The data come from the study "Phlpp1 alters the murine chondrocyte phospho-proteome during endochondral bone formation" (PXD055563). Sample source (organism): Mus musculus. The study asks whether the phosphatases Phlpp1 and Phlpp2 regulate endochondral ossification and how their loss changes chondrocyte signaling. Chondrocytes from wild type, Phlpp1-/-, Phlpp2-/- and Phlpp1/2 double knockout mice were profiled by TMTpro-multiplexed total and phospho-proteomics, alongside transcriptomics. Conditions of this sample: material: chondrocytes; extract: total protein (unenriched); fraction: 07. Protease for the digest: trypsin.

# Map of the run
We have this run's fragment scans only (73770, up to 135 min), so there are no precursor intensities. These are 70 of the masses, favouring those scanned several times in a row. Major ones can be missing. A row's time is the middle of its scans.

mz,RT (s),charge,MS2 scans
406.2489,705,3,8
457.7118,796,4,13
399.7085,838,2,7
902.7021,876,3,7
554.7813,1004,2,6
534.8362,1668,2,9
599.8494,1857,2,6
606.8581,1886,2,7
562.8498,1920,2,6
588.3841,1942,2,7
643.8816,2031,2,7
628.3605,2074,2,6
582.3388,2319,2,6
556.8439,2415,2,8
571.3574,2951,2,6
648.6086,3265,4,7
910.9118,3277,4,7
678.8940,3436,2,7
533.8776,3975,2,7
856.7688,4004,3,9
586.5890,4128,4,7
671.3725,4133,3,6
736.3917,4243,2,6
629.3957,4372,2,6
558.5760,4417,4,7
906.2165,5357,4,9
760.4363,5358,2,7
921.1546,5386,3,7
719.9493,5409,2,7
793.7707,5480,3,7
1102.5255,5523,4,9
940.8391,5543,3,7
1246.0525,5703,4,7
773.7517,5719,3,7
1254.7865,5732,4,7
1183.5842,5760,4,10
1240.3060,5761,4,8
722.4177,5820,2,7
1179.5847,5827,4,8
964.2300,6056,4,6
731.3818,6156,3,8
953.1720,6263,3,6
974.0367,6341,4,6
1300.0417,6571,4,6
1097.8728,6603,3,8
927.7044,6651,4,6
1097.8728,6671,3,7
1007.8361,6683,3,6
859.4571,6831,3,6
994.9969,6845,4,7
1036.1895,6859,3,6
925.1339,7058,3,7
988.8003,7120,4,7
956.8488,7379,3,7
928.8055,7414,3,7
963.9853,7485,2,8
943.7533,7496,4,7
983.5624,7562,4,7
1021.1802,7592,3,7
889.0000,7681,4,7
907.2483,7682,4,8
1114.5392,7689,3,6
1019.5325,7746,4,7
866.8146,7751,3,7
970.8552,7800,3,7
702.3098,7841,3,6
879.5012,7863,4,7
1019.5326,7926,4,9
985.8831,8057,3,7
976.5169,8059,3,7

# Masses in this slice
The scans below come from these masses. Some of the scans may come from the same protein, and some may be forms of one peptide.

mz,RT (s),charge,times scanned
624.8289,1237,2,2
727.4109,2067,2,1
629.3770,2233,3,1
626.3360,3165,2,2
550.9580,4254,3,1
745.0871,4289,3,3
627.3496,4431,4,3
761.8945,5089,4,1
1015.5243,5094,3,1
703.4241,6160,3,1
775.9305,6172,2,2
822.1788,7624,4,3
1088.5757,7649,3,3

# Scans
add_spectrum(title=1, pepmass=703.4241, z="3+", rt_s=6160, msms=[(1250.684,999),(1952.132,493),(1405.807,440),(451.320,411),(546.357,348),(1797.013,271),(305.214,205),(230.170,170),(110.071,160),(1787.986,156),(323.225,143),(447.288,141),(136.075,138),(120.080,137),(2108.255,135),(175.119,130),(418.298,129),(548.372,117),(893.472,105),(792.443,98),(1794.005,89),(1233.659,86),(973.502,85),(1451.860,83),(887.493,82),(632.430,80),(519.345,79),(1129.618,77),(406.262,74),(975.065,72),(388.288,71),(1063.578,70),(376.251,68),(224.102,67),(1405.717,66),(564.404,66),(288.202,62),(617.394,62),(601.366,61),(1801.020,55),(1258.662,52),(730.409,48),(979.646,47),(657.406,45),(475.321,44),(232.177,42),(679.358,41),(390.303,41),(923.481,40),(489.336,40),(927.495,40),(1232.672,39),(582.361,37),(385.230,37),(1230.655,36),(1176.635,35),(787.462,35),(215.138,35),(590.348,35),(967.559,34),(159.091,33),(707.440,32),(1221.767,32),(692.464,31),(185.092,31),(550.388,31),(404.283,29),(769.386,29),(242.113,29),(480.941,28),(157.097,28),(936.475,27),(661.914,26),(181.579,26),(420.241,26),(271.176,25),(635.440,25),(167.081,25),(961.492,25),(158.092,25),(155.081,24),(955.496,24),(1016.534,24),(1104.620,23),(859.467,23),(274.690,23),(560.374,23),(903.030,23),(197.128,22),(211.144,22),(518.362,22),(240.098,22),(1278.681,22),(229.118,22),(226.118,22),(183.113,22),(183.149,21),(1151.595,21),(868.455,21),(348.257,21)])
Assignments:
- y1, 175.119
- y2, 288.202
- y5, 657.406
- y7, 887.493
- y8, 1016.534
- y9, 1129.618
- y10, 1258.662
- b1, 418.298
- b3, 979.646
- b5, 1221.767
- b6 2+, 661.914
- b7, 1451.860
- y1-NH3, 158.092
- y2-NH3, 271.176
- a1, 390.303
- precursor, 2108.255
- whole tag, 305.214
ID: [+304.2071]-IK[+304.2071]ELETEIQQLR - probable
Source protein: Protein diaphanous homolog 2 (Diaph2, O70566)
Likely interfering peptide: [+304.2071]-AAVPSGASTGIYEALELR, charge 3, m/z 703.72; its peaks: b2 447.288, b3 546.357, y5 601.366, y6 730.409, b6 787.462, y7 893.472, y9 1063.578

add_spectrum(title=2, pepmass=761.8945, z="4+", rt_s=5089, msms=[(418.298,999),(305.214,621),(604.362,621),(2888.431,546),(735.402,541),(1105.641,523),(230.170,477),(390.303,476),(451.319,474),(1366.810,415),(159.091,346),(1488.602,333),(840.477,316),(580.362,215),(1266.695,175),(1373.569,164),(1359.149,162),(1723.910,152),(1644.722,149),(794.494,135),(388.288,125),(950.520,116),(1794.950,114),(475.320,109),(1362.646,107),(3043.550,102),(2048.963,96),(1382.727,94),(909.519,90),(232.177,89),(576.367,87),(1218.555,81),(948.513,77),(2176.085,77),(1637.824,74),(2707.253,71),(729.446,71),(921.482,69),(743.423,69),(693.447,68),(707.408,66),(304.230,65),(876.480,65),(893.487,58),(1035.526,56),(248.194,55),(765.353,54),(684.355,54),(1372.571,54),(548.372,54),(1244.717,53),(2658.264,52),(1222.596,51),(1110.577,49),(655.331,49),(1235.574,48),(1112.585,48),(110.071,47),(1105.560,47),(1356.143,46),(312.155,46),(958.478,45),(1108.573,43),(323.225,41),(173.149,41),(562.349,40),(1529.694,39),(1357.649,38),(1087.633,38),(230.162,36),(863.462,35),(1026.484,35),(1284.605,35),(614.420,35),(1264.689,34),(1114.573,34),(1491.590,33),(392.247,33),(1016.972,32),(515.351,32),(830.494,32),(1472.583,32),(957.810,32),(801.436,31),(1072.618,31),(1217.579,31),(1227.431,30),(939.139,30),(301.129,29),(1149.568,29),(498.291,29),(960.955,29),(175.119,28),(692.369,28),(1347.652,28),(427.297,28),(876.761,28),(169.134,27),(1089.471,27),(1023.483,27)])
Assignments:
- y1, 451.319
- y2, 580.362
- y3, 743.423
- y4, 840.477
- y9, 1723.910
- y10, 1794.950
- b1, 418.298
- b2, 475.320
- b3, 604.362
- b4, 735.402
- b5, 921.482
- b6, 1035.526
- b7, 1149.568
- b11, 1529.694
- b12, 1644.722
- y2-H2O, 562.349
- y5-H2O, 950.520
- a1, 390.303
- a3, 576.367
- a4, 707.408
- a5, 893.487
- int(WN), 301.129
- W immonium, 159.091
- whole tag, 305.214
ID: [+304.2071]-LGEMWNNTAADDK[+304.2071]QPYEK[+304.2071] + a sodium ion in place of a proton (+21.982 Da) (site open) - probable
Source protein: High mobility group protein B1 (Hmgb1, P63158)

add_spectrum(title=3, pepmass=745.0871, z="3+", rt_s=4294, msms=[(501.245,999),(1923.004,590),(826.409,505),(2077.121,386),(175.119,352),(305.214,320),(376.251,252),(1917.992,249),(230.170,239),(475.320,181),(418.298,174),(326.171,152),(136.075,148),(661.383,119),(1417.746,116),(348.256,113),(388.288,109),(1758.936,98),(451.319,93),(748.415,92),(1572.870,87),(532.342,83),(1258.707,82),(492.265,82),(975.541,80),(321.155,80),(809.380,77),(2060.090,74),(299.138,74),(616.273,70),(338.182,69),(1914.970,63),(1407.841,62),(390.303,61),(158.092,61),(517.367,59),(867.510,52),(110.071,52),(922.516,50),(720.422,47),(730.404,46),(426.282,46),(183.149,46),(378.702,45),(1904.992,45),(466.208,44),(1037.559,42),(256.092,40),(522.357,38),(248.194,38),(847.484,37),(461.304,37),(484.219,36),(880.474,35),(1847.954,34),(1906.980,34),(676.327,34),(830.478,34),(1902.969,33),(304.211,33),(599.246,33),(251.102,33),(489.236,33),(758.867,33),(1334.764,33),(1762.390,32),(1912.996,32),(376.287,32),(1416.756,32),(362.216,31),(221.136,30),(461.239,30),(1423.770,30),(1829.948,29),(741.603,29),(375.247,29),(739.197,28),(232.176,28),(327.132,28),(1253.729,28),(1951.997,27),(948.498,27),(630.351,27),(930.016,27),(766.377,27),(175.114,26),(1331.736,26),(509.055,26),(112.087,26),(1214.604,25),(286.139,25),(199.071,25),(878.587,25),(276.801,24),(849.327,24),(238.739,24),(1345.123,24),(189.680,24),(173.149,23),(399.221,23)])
Assignments:
- y1, 175.119
- y2, 338.182
- y3, 501.245
- y4, 616.273
- y6, 826.409
- y7, 1258.707
- y10, 1572.870
- y12, 1758.936
- b1, 376.251
- b2, 475.320
- b3, 532.342
- b4, 661.383
- b5, 748.415
- b6, 847.484
- b7, 975.541
- b8, 1407.841
- y1-NH3, 158.092
- y2-NH3, 321.155
- y3-NH3, 484.219
- y4-NH3, 599.246
- y6-NH3, 809.380
- b5-H2O, 730.404
- a1, 348.256
- a5, 720.422
- int(VGE), 286.139
- int(YY-CO), 299.138
- int(PLD), 326.171
- int(YY), 327.132
- int(PLDY), 489.236
- R-NH3 immonium, 112.087
- Y immonium, 136.075
- whole tag, 305.214
ID: [+304.2071]-AVGESVQK[+304.2071]PLDYYR - confident
Source protein: UDP-glucose 4-epimerase (Gale, Q8R059)

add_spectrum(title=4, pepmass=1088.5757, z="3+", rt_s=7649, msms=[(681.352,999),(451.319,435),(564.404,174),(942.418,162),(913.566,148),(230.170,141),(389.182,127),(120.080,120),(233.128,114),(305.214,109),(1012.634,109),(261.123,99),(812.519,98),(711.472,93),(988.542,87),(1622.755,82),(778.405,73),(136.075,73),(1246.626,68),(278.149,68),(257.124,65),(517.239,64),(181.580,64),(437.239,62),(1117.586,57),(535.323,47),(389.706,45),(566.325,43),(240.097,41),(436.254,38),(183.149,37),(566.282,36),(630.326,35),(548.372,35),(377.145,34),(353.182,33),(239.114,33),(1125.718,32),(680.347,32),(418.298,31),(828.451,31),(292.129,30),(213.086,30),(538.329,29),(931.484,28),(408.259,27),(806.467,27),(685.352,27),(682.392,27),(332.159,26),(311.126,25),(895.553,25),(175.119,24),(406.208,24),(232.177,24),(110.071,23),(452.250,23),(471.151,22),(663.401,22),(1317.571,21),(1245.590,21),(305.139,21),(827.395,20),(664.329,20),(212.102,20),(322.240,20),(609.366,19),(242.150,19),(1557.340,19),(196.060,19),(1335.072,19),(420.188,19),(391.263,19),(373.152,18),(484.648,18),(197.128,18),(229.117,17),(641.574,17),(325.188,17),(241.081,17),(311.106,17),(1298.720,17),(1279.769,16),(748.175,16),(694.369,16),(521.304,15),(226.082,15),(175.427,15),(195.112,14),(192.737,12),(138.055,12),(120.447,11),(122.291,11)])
Assignments:
- y1, 451.319
- y2, 564.404
- y3, 711.472
- y4, 812.519
- y5, 913.566
- y6, 1012.634
- y7, 1125.718
- b2, 566.325
- b3, 681.352
- b4, 778.405
- b6, 988.542
- b7, 1117.586
- b8, 1246.626
- b11, 1622.755
- y5-H2O, 895.553
- b3-NH3, 664.329
- a1, 391.263
- a2, 538.329
- int(PP), 195.112
- int(DP), 213.086
- int(PY-CO), 233.128
- int(QL), 242.150
- int(QQ), 257.124
- int(PY), 261.123
- int(YQ), 292.129
- int(FND), 377.145
- int(PYQ), 389.182
- int(YQQ), 420.188
- int(PPIE), 437.239
- int(PYQQ), 517.239
- int(PPIEE), 566.282
- int(PYQQL), 630.326
- F immonium, 120.080
- Y immonium, 136.075
- whole tag, 305.214
ID: [+304.2071]-NFDPPIEEFNDPYQQLVTTFIK[+304.2071] - confident
Source protein: Prenylcysteine oxidase 1 (Pcyox1, Q9CQF9)

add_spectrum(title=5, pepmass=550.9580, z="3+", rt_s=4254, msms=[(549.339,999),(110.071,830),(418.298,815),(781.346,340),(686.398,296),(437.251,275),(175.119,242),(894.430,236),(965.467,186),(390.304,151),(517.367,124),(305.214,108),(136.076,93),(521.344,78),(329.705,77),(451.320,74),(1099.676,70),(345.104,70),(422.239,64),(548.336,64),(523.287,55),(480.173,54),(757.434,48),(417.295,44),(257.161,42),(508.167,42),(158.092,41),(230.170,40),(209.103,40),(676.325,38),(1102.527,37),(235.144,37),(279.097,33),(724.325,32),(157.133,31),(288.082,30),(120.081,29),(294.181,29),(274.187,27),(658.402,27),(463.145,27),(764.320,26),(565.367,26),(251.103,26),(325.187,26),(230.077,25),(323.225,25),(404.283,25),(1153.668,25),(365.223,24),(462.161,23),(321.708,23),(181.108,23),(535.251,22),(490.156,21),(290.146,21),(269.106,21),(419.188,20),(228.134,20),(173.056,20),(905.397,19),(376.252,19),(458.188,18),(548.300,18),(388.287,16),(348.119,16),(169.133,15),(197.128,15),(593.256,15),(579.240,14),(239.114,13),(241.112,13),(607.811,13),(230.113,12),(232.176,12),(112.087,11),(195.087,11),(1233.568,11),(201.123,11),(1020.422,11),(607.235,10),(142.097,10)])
Assignments:
- y1, 175.119
- y2, 274.187
- y3, 437.251
- y6, 724.325
- y7, 781.346
- y8, 894.430
- y9, 965.467
- y10, 1102.527
- y11, 1233.568
- b1, 418.298
- b2, 549.339
- b3, 686.398
- b4, 757.434
- b9 2+, 607.811
- y1-NH3, 158.092
- y2-NH3, 257.161
- y4-NH3, 535.251
- y7-NH3, 764.320
- a1, 390.304
- a2, 521.344
- a3, 658.402
- int(GD), 173.056
- int(HA-CO), 181.108
- int(HA), 209.103
- int(IGG), 228.134
- int(GGD), 230.077
- int(MH-CO), 241.112
- int(DY-CO), 251.103
- int(MH), 269.106
- int(DY), 279.097
- int(GDD), 288.082
- int(GGDD), 345.104
- H immonium, 110.071
- R-NH3 immonium, 112.087
- Y immonium, 136.076
- whole tag, 305.214
ID: [+304.2071]-LMHAIGGDDYVR - confident
Source protein: Prenylcysteine oxidase 1 (Pcyox1, Q9CQF9)

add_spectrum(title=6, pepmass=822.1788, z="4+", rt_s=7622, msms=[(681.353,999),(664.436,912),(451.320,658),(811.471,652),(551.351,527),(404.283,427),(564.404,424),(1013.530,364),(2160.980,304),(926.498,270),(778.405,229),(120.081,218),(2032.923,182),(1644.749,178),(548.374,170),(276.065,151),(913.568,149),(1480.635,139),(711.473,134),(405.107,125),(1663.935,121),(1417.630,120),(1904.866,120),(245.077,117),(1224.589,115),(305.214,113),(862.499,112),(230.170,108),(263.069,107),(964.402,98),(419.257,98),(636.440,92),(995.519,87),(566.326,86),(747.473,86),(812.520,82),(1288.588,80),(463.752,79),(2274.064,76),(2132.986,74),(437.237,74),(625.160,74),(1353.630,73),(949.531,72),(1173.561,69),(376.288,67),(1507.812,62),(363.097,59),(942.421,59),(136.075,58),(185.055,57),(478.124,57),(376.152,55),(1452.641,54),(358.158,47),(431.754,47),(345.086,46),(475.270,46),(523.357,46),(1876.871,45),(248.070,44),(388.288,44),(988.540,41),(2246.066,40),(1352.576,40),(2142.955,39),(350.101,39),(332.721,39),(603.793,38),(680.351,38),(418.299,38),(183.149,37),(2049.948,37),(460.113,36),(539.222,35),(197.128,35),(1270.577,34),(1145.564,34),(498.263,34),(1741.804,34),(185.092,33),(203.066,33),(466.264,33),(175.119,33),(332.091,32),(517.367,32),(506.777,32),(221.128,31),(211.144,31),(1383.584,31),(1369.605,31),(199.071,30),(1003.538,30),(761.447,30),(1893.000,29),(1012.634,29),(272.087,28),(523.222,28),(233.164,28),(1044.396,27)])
Relative to scan 4, this peptide measures about 21.98 Da heavier. Recurring here: scan 4's b4, b6, y1, y2, y3, y4, y5 and y6. Shifted by that mass: scan 4's b11 to 1644.749.
Assignments:
- y1, 451.320
- y2, 564.404
- y3, 711.473
- y4, 812.520
- y5, 913.568
- y6, 1012.634
- y13, 1893.000
- b1, 419.257
- b2, 566.326
- b3, 681.353
- b4, 778.405
- b6, 988.540
- b11, 1644.749
- b12, 1741.804
- b13, 1904.866
- b14, 2032.923
- b15, 2160.980
- b16, 2274.064
- b15-H2O, 2142.955
- a13, 1876.871
- a15, 2132.986
- a16, 2246.066
- int(PPIE), 437.237
- F immonium, 120.081
- Y immonium, 136.075
- whole tag, 305.214
ID: [+304.2071]-NFDPPIEEFNDPYQQLVTTFIK[+304.2071] with a sodium ion in place of a proton (+21.982 Da) (unlocalised) - probable
Source protein: Prenylcysteine oxidase 1 (Pcyox1, Q9CQF9)

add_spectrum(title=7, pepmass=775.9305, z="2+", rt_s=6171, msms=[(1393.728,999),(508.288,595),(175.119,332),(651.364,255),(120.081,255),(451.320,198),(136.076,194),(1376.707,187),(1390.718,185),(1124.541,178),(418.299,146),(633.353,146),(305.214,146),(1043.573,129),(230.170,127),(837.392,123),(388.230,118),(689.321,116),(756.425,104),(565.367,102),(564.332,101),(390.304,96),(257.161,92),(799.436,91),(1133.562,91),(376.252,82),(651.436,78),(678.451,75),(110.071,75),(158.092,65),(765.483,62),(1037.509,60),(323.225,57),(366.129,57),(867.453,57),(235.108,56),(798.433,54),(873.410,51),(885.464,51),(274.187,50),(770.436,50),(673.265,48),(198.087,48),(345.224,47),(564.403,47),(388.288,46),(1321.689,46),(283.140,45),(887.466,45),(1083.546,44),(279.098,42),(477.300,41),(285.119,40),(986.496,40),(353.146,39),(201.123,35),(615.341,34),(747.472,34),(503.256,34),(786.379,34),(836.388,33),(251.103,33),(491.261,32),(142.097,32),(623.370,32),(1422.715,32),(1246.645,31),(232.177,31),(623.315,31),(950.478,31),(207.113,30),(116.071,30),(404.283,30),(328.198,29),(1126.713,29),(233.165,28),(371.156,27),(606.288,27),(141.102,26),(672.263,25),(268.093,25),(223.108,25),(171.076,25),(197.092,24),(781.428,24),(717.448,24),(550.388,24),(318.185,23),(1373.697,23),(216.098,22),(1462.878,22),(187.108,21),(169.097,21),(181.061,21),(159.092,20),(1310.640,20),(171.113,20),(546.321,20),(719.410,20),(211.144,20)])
Assignments:
- y1, 175.119
- y2, 274.187
- y3, 345.224
- y4, 508.288
- y5, 623.315
- y6, 786.379
- y7, 873.410
- y8, 986.496
- y9, 1133.562
- b1, 418.299
- b2, 565.367
- b3, 678.451
- b4, 765.483
- b6, 1043.573
- y1-NH3, 158.092
- y2-NH3, 257.161
- y3-NH3, 328.198
- y4-NH3, 491.261
- y5-NH3, 606.288
- b4-H2O, 747.472
- a1, 390.304
- int(SYD), 366.129
- F immonium, 120.081
- Y immonium, 136.076
- whole tag, 305.214
ID: [+304.2071]-LFLSYDYAVR - confident
Source protein: Prenylcysteine oxidase 1 (Pcyox1, Q9CQF9)

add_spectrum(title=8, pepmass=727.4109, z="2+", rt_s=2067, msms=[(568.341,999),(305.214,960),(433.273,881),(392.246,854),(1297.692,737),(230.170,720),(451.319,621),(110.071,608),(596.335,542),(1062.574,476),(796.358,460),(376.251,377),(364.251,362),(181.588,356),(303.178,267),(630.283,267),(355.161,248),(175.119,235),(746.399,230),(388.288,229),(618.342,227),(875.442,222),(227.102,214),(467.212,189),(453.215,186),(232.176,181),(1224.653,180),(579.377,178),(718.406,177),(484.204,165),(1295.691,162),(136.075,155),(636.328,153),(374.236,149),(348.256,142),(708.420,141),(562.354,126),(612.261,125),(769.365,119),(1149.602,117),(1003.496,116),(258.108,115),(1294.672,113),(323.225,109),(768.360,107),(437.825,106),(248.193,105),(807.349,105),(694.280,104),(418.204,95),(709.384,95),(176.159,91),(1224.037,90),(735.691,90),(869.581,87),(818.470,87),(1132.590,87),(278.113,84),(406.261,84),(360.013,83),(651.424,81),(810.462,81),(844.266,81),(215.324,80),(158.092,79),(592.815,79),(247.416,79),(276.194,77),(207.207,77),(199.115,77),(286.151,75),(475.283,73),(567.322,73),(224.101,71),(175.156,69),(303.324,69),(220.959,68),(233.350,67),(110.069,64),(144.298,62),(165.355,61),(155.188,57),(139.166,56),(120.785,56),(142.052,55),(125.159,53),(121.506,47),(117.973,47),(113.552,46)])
Assignments:
- y1, 451.319
- y2, 579.377
- y3, 708.420
- y6, 1062.574
- b1, 392.246
- b3, 618.342
- b4, 746.399
- b5, 875.442
- b6, 1003.496
- y2-NH3, 562.354
- y4-H2O, 818.470
- a1, 364.251
- precursor-H2O 2+, 718.406
- int(PEQ), 355.161
- int(PEQE), 484.204
- int(PEQEQ), 612.261
- whole tag, 305.214
ID: [+304.2071]-SPEQEQK[+304.2071] - confident
Source protein: Surfeit locus protein 6 (Surf6, P70279)

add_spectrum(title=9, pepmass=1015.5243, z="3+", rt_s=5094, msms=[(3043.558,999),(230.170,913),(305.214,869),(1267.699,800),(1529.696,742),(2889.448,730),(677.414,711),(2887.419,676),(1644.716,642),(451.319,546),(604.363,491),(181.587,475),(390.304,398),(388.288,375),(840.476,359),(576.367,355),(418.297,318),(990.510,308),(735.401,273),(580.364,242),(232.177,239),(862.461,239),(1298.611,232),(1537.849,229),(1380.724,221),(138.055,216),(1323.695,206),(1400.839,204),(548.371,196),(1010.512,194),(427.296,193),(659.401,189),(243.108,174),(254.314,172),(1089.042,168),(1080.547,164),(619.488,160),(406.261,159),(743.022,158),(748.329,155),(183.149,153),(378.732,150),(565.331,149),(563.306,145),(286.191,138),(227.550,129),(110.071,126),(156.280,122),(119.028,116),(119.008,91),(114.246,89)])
Same neutral mass as scan 2, at another charge and at about the same time. Recurring here: scan 2's b1, b3, b4, b11, b12, y1, y2 and y4.
Assignments:
- y1, 451.319
- y2, 580.364
- y4, 840.476
- y6, 1400.839
- y9 2+, 862.461
- b1, 418.297
- b3, 604.363
- b4, 735.401
- b11, 1529.696
- b12, 1644.716
- a1, 390.304
- a3, 576.367
- whole tag, 305.214
ID: [+304.2071]-LGEMWNNTAADDK[+304.2071]QPYEK[+304.2071] with a sodium ion in place of a proton (+21.982 Da); the site is not settled - probable
Source protein: High mobility group protein B1 (Hmgb1, P63158)

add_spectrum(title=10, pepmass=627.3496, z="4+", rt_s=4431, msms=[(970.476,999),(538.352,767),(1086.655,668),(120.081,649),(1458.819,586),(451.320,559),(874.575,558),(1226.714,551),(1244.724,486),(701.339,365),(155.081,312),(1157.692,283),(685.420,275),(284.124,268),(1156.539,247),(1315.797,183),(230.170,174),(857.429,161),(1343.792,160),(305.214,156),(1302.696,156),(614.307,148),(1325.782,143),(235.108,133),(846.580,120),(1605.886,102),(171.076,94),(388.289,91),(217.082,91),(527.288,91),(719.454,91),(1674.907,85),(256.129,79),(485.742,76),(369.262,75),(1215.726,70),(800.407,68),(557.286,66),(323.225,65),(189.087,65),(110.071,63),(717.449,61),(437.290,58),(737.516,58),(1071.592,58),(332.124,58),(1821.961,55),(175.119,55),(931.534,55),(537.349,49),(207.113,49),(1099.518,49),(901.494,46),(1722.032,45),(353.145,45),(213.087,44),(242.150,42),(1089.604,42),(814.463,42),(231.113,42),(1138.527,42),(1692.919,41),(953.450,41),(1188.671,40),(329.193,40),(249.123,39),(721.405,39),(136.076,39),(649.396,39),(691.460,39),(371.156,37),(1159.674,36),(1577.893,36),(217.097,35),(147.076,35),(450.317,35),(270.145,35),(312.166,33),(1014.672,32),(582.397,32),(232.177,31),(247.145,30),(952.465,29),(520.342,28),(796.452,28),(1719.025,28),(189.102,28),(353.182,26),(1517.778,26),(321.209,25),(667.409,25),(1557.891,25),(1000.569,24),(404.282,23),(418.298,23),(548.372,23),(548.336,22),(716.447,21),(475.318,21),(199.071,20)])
Assignments:
- y1, 451.320
- y2, 538.352
- y3, 685.420
- y4, 814.463
- y5, 901.494
- b1, 737.516
- b1 2+, 369.262
- b2, 874.575
- b4, 1086.655
- b5, 1157.692
- b6, 1244.724
- b7, 1343.792
- b8, 1458.819
- b9, 1605.886
- b10, 1692.919
- b11, 1821.961
- y2-H2O, 520.342
- y3-H2O, 667.409
- y4-H2O, 796.452
- b6-H2O, 1226.714
- b7-H2O, 1325.782
- b8-NH3 2+, 721.405
- b10-H2O, 1674.907
- a2, 846.580
- a7, 1315.797
- a9, 1577.893
- int(SE-CO), 189.087
- int(SE-H2O), 199.071
- int(FS-CO), 207.113
- int(PD), 213.087
- int(SE), 217.082
- int(FS-H2O), 217.097
- int(FS), 235.108
- int(PDA), 284.124
- int(PDAS), 371.156
- H immonium, 110.071
- F immonium, 120.081
- whole tag, 305.214
ID: [+304.2071]-K[+304.2071]HPDASVN[+0.9840]FSEFSK[+304.2071] - confident
Source protein: High mobility group protein B1 (Hmgb1, P63158)

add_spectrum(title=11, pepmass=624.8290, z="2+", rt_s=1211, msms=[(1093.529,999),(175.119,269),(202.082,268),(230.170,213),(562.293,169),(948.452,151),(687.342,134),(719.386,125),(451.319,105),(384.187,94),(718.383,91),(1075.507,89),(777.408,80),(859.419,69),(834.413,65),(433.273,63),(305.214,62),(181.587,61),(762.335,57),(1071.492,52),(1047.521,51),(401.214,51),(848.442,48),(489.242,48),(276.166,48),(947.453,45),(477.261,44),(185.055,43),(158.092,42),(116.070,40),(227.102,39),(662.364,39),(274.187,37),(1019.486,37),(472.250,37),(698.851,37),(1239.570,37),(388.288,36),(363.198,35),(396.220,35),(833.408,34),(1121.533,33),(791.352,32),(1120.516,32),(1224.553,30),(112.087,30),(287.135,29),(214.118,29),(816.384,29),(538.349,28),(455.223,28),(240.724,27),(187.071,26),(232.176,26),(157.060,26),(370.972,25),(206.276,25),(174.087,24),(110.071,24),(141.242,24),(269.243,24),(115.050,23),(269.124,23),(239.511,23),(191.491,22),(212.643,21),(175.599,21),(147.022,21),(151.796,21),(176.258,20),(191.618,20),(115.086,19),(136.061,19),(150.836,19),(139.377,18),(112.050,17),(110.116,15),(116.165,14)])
Assignments:
- y1, 175.119
- y3, 401.214
- y4, 472.250
- y6, 687.342
- y7, 816.384
- b1, 433.273
- b4, 777.408
- b5, 848.442
- y1-NH3, 158.092
- y2-NH3, 287.135
- y3-NH3, 384.187
- y4-NH3, 455.223
- R-NH3 immonium, 112.087
- whole tag, 305.214
ID: [+304.2071]-QESQAPER - probable
Source protein: Spindle and centriole-associated protein 1 (Spice1, Q8C804)

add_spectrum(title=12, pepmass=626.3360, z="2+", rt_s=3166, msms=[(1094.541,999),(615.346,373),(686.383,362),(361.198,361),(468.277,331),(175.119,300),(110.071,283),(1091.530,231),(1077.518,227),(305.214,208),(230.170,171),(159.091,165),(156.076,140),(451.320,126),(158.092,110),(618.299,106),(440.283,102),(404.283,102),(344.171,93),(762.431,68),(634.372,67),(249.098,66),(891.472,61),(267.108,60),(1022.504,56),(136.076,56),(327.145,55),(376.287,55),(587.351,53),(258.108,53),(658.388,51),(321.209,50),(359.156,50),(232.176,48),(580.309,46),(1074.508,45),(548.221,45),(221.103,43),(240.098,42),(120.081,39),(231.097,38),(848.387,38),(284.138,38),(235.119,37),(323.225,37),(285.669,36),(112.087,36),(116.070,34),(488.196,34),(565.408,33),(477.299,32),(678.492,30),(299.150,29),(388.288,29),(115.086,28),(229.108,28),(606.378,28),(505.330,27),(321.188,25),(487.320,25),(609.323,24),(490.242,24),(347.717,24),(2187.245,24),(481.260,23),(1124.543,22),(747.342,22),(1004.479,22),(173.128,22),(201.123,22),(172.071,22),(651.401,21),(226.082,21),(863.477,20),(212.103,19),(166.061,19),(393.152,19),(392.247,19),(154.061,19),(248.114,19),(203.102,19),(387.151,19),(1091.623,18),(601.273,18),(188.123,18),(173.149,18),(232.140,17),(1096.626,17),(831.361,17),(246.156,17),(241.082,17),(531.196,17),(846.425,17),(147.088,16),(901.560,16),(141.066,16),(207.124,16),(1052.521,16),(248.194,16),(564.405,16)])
Assignments:
- y1, 175.119
- y2, 361.198
- y3, 490.242
- y4, 618.299
- y5, 747.342
- y6, 848.387
- b1, 404.283
- b2, 505.330
- b3, 634.372
- b4, 762.431
- b5, 891.472
- y1-NH3, 158.092
- y2-NH3, 344.171
- y4-NH3, 601.273
- y6-NH3, 831.361
- b2-H2O, 487.320
- a1, 376.287
- a3, 606.378
- a5, 863.477
- int(TEQ), 359.156
- int(EQE), 387.151
- int(TEQE), 488.196
- R-NH3 immonium, 112.087
- W immonium, 159.091
- whole tag, 305.214
ID: [+304.2071]-VTEQEWR - confident
Source protein: Clathrin light chain B (Cltb, Q6IRU5)

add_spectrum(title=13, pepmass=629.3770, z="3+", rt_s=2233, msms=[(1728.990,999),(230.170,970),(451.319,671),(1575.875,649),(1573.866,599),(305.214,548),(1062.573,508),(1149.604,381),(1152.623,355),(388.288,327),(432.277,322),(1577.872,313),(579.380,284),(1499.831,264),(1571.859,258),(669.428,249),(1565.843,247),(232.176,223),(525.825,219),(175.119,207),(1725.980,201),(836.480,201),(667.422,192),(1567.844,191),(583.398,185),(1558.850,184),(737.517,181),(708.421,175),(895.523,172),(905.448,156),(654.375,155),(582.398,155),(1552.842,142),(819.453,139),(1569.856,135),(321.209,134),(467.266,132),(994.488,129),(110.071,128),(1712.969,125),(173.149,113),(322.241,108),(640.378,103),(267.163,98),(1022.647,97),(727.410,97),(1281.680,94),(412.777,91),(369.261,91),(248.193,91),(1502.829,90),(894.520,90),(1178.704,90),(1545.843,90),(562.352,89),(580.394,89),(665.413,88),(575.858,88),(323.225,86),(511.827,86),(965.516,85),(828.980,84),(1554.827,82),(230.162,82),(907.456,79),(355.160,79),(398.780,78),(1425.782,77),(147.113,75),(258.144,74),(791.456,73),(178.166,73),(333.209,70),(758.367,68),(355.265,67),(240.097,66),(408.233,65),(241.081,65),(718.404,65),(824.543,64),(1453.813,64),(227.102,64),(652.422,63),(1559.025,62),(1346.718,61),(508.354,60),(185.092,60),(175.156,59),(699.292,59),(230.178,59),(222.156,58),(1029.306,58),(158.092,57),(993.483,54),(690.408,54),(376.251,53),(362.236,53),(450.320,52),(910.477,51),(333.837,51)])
Compared with scan 8, the neutral mass is about 432.30 Da heavier. The peaks in common include scan 8's y1, y2, y3 and y6. Moved by the same mass: that scan's b1 to 824.543 (b2 here), b4 to 1178.704 (b5 here).
Assignments:
- y1, 451.319
- y2, 579.380
- y3, 708.421
- y4, 836.480
- y5, 965.516
- y6, 1062.573
- y7, 1149.604
- b1, 737.517
- b1 2+, 369.261
- b2, 824.543
- b2 2+, 412.777
- b4 2+, 525.825
- b5, 1178.704
- b6 2+, 654.375
- b7 2+, 718.404
- y2-NH3, 562.352
- y3-H2O, 690.408
- y4-NH3, 819.453
- int(PEQ), 355.160
- whole tag, 305.214
ID: [+304.2071]-K[+304.2071]SPEQEQK[+304.2071] - confident
Source protein: Surfeit locus protein 6 (Surf6, P70279)

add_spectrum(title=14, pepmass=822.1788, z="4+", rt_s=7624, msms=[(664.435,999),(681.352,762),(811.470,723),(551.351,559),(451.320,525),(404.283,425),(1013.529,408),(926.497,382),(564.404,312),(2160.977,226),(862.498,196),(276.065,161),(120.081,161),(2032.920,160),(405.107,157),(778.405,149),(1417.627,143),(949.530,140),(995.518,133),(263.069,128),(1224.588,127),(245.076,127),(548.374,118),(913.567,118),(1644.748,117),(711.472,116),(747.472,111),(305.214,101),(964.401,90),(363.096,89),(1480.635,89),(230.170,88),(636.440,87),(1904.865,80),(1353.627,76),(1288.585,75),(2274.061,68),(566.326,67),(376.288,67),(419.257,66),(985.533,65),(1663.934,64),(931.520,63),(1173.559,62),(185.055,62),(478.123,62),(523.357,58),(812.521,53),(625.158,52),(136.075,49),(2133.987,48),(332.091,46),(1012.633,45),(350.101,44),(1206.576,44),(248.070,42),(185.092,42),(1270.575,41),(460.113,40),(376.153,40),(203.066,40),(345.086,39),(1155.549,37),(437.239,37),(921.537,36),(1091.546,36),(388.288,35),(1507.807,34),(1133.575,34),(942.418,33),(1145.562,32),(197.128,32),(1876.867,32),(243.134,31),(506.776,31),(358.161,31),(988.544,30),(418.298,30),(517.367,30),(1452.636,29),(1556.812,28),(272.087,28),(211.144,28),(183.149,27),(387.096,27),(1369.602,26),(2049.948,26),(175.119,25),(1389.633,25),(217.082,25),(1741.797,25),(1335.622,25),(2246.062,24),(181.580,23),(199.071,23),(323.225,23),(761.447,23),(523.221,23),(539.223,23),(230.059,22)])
Same precursor as scan 6 and at about the same time. A modification may sit on another residue here, which would move the fragments between the two sites. Recurring here: scan 6's b15, b16, y1, y2, y3, y4, y5 and y6.
Assignments:
- y1, 451.320
- y2, 564.404
- y3, 711.472
- y4, 812.521
- y5, 913.567
- y6, 1012.633
- b1, 419.257
- b2, 566.326
- b3, 681.352
- b4, 778.405
- b6, 988.544
- b11, 1644.748
- b12, 1741.797
- b13, 1904.865
- b14, 2032.920
- b15, 2160.977
- b16, 2274.061
- a13, 1876.867
- a16, 2246.062
- int(DPY), 376.153
- int(PPIE), 437.239
- F immonium, 120.081
- Y immonium, 136.075
- whole tag, 305.214
ID: [+304.2071]-NFDPPIEEFNDPYQQLVTTFIK[+304.2071] with a sodium ion in place of a proton (+21.982 Da); the site is not settled - probable
Source protein: Prenylcysteine oxidase 1 (Pcyox1, Q9CQF9)

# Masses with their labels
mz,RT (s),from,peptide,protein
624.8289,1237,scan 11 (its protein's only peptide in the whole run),[+304.2071]-QESQAPER,Spice1 (rests on one peptide)
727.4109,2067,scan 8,[+304.2071]-SPEQEQK[+304.2071],Surf6
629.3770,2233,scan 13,[+304.2071]-K[+304.2071]SPEQEQK[+304.2071],Surf6
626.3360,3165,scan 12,[+304.2071]-VTEQEWR,Cltb
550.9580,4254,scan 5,[+304.2071]-LMHAIGGDDYVR,Pcyox1
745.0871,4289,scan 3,[+304.2071]-AVGESVQK[+304.2071]PLDYYR,Gale
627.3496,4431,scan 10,[+304.2071]-K[+304.2071]HPDASVN[+0.9840]FSEFSK[+304.2071],Hmgb1
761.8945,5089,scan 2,[+304.2071]-LGEMWNNTAADDK[+304.2071]QPYEK[+304.2071] + a sodium ion in place of a proton (+21.982 Da) (site open),Hmgb1
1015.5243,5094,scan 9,[+304.2071]-LGEMWNNTAADDK[+304.2071]QPYEK[+304.2071] with a sodium ion in place of a proton (+21.982 Da); the site is not settled,Hmgb1
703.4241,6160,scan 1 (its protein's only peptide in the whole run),[+304.2071]-IK[+304.2071]ELETEIQQLR,Diaph2 (rests on one peptide)
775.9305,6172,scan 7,[+304.2071]-LFLSYDYAVR,Pcyox1
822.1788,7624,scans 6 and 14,"[+304.2071]-NFDPPIEEFNDPYQQLVTTFIK[+304.2071], carrying a sodium ion in place of a proton (+21.982 Da) at an undetermined site",Pcyox1
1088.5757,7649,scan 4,[+304.2071]-NFDPPIEEFNDPYQQLVTTFIK[+304.2071],Pcyox1

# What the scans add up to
- Scans 2, 9 and 10: 2 peptides of High mobility group protein B1 (Hmgb1, P63158). These scans cover residues 30-43 and 129-146 of its 215 residues.
- Scans 4, 5, 6, 7 and 14: 3 peptides of Prenylcysteine oxidase 1 (Pcyox1, Q9CQF9). These scans cover residues 182-193, 328-349 and 421-430 of its 505 residues.
- Scans 8 and 13: 2 peptides of Surfeit locus protein 6 (Surf6, P70279). These scans cover residues 54-61 of its 355 residues.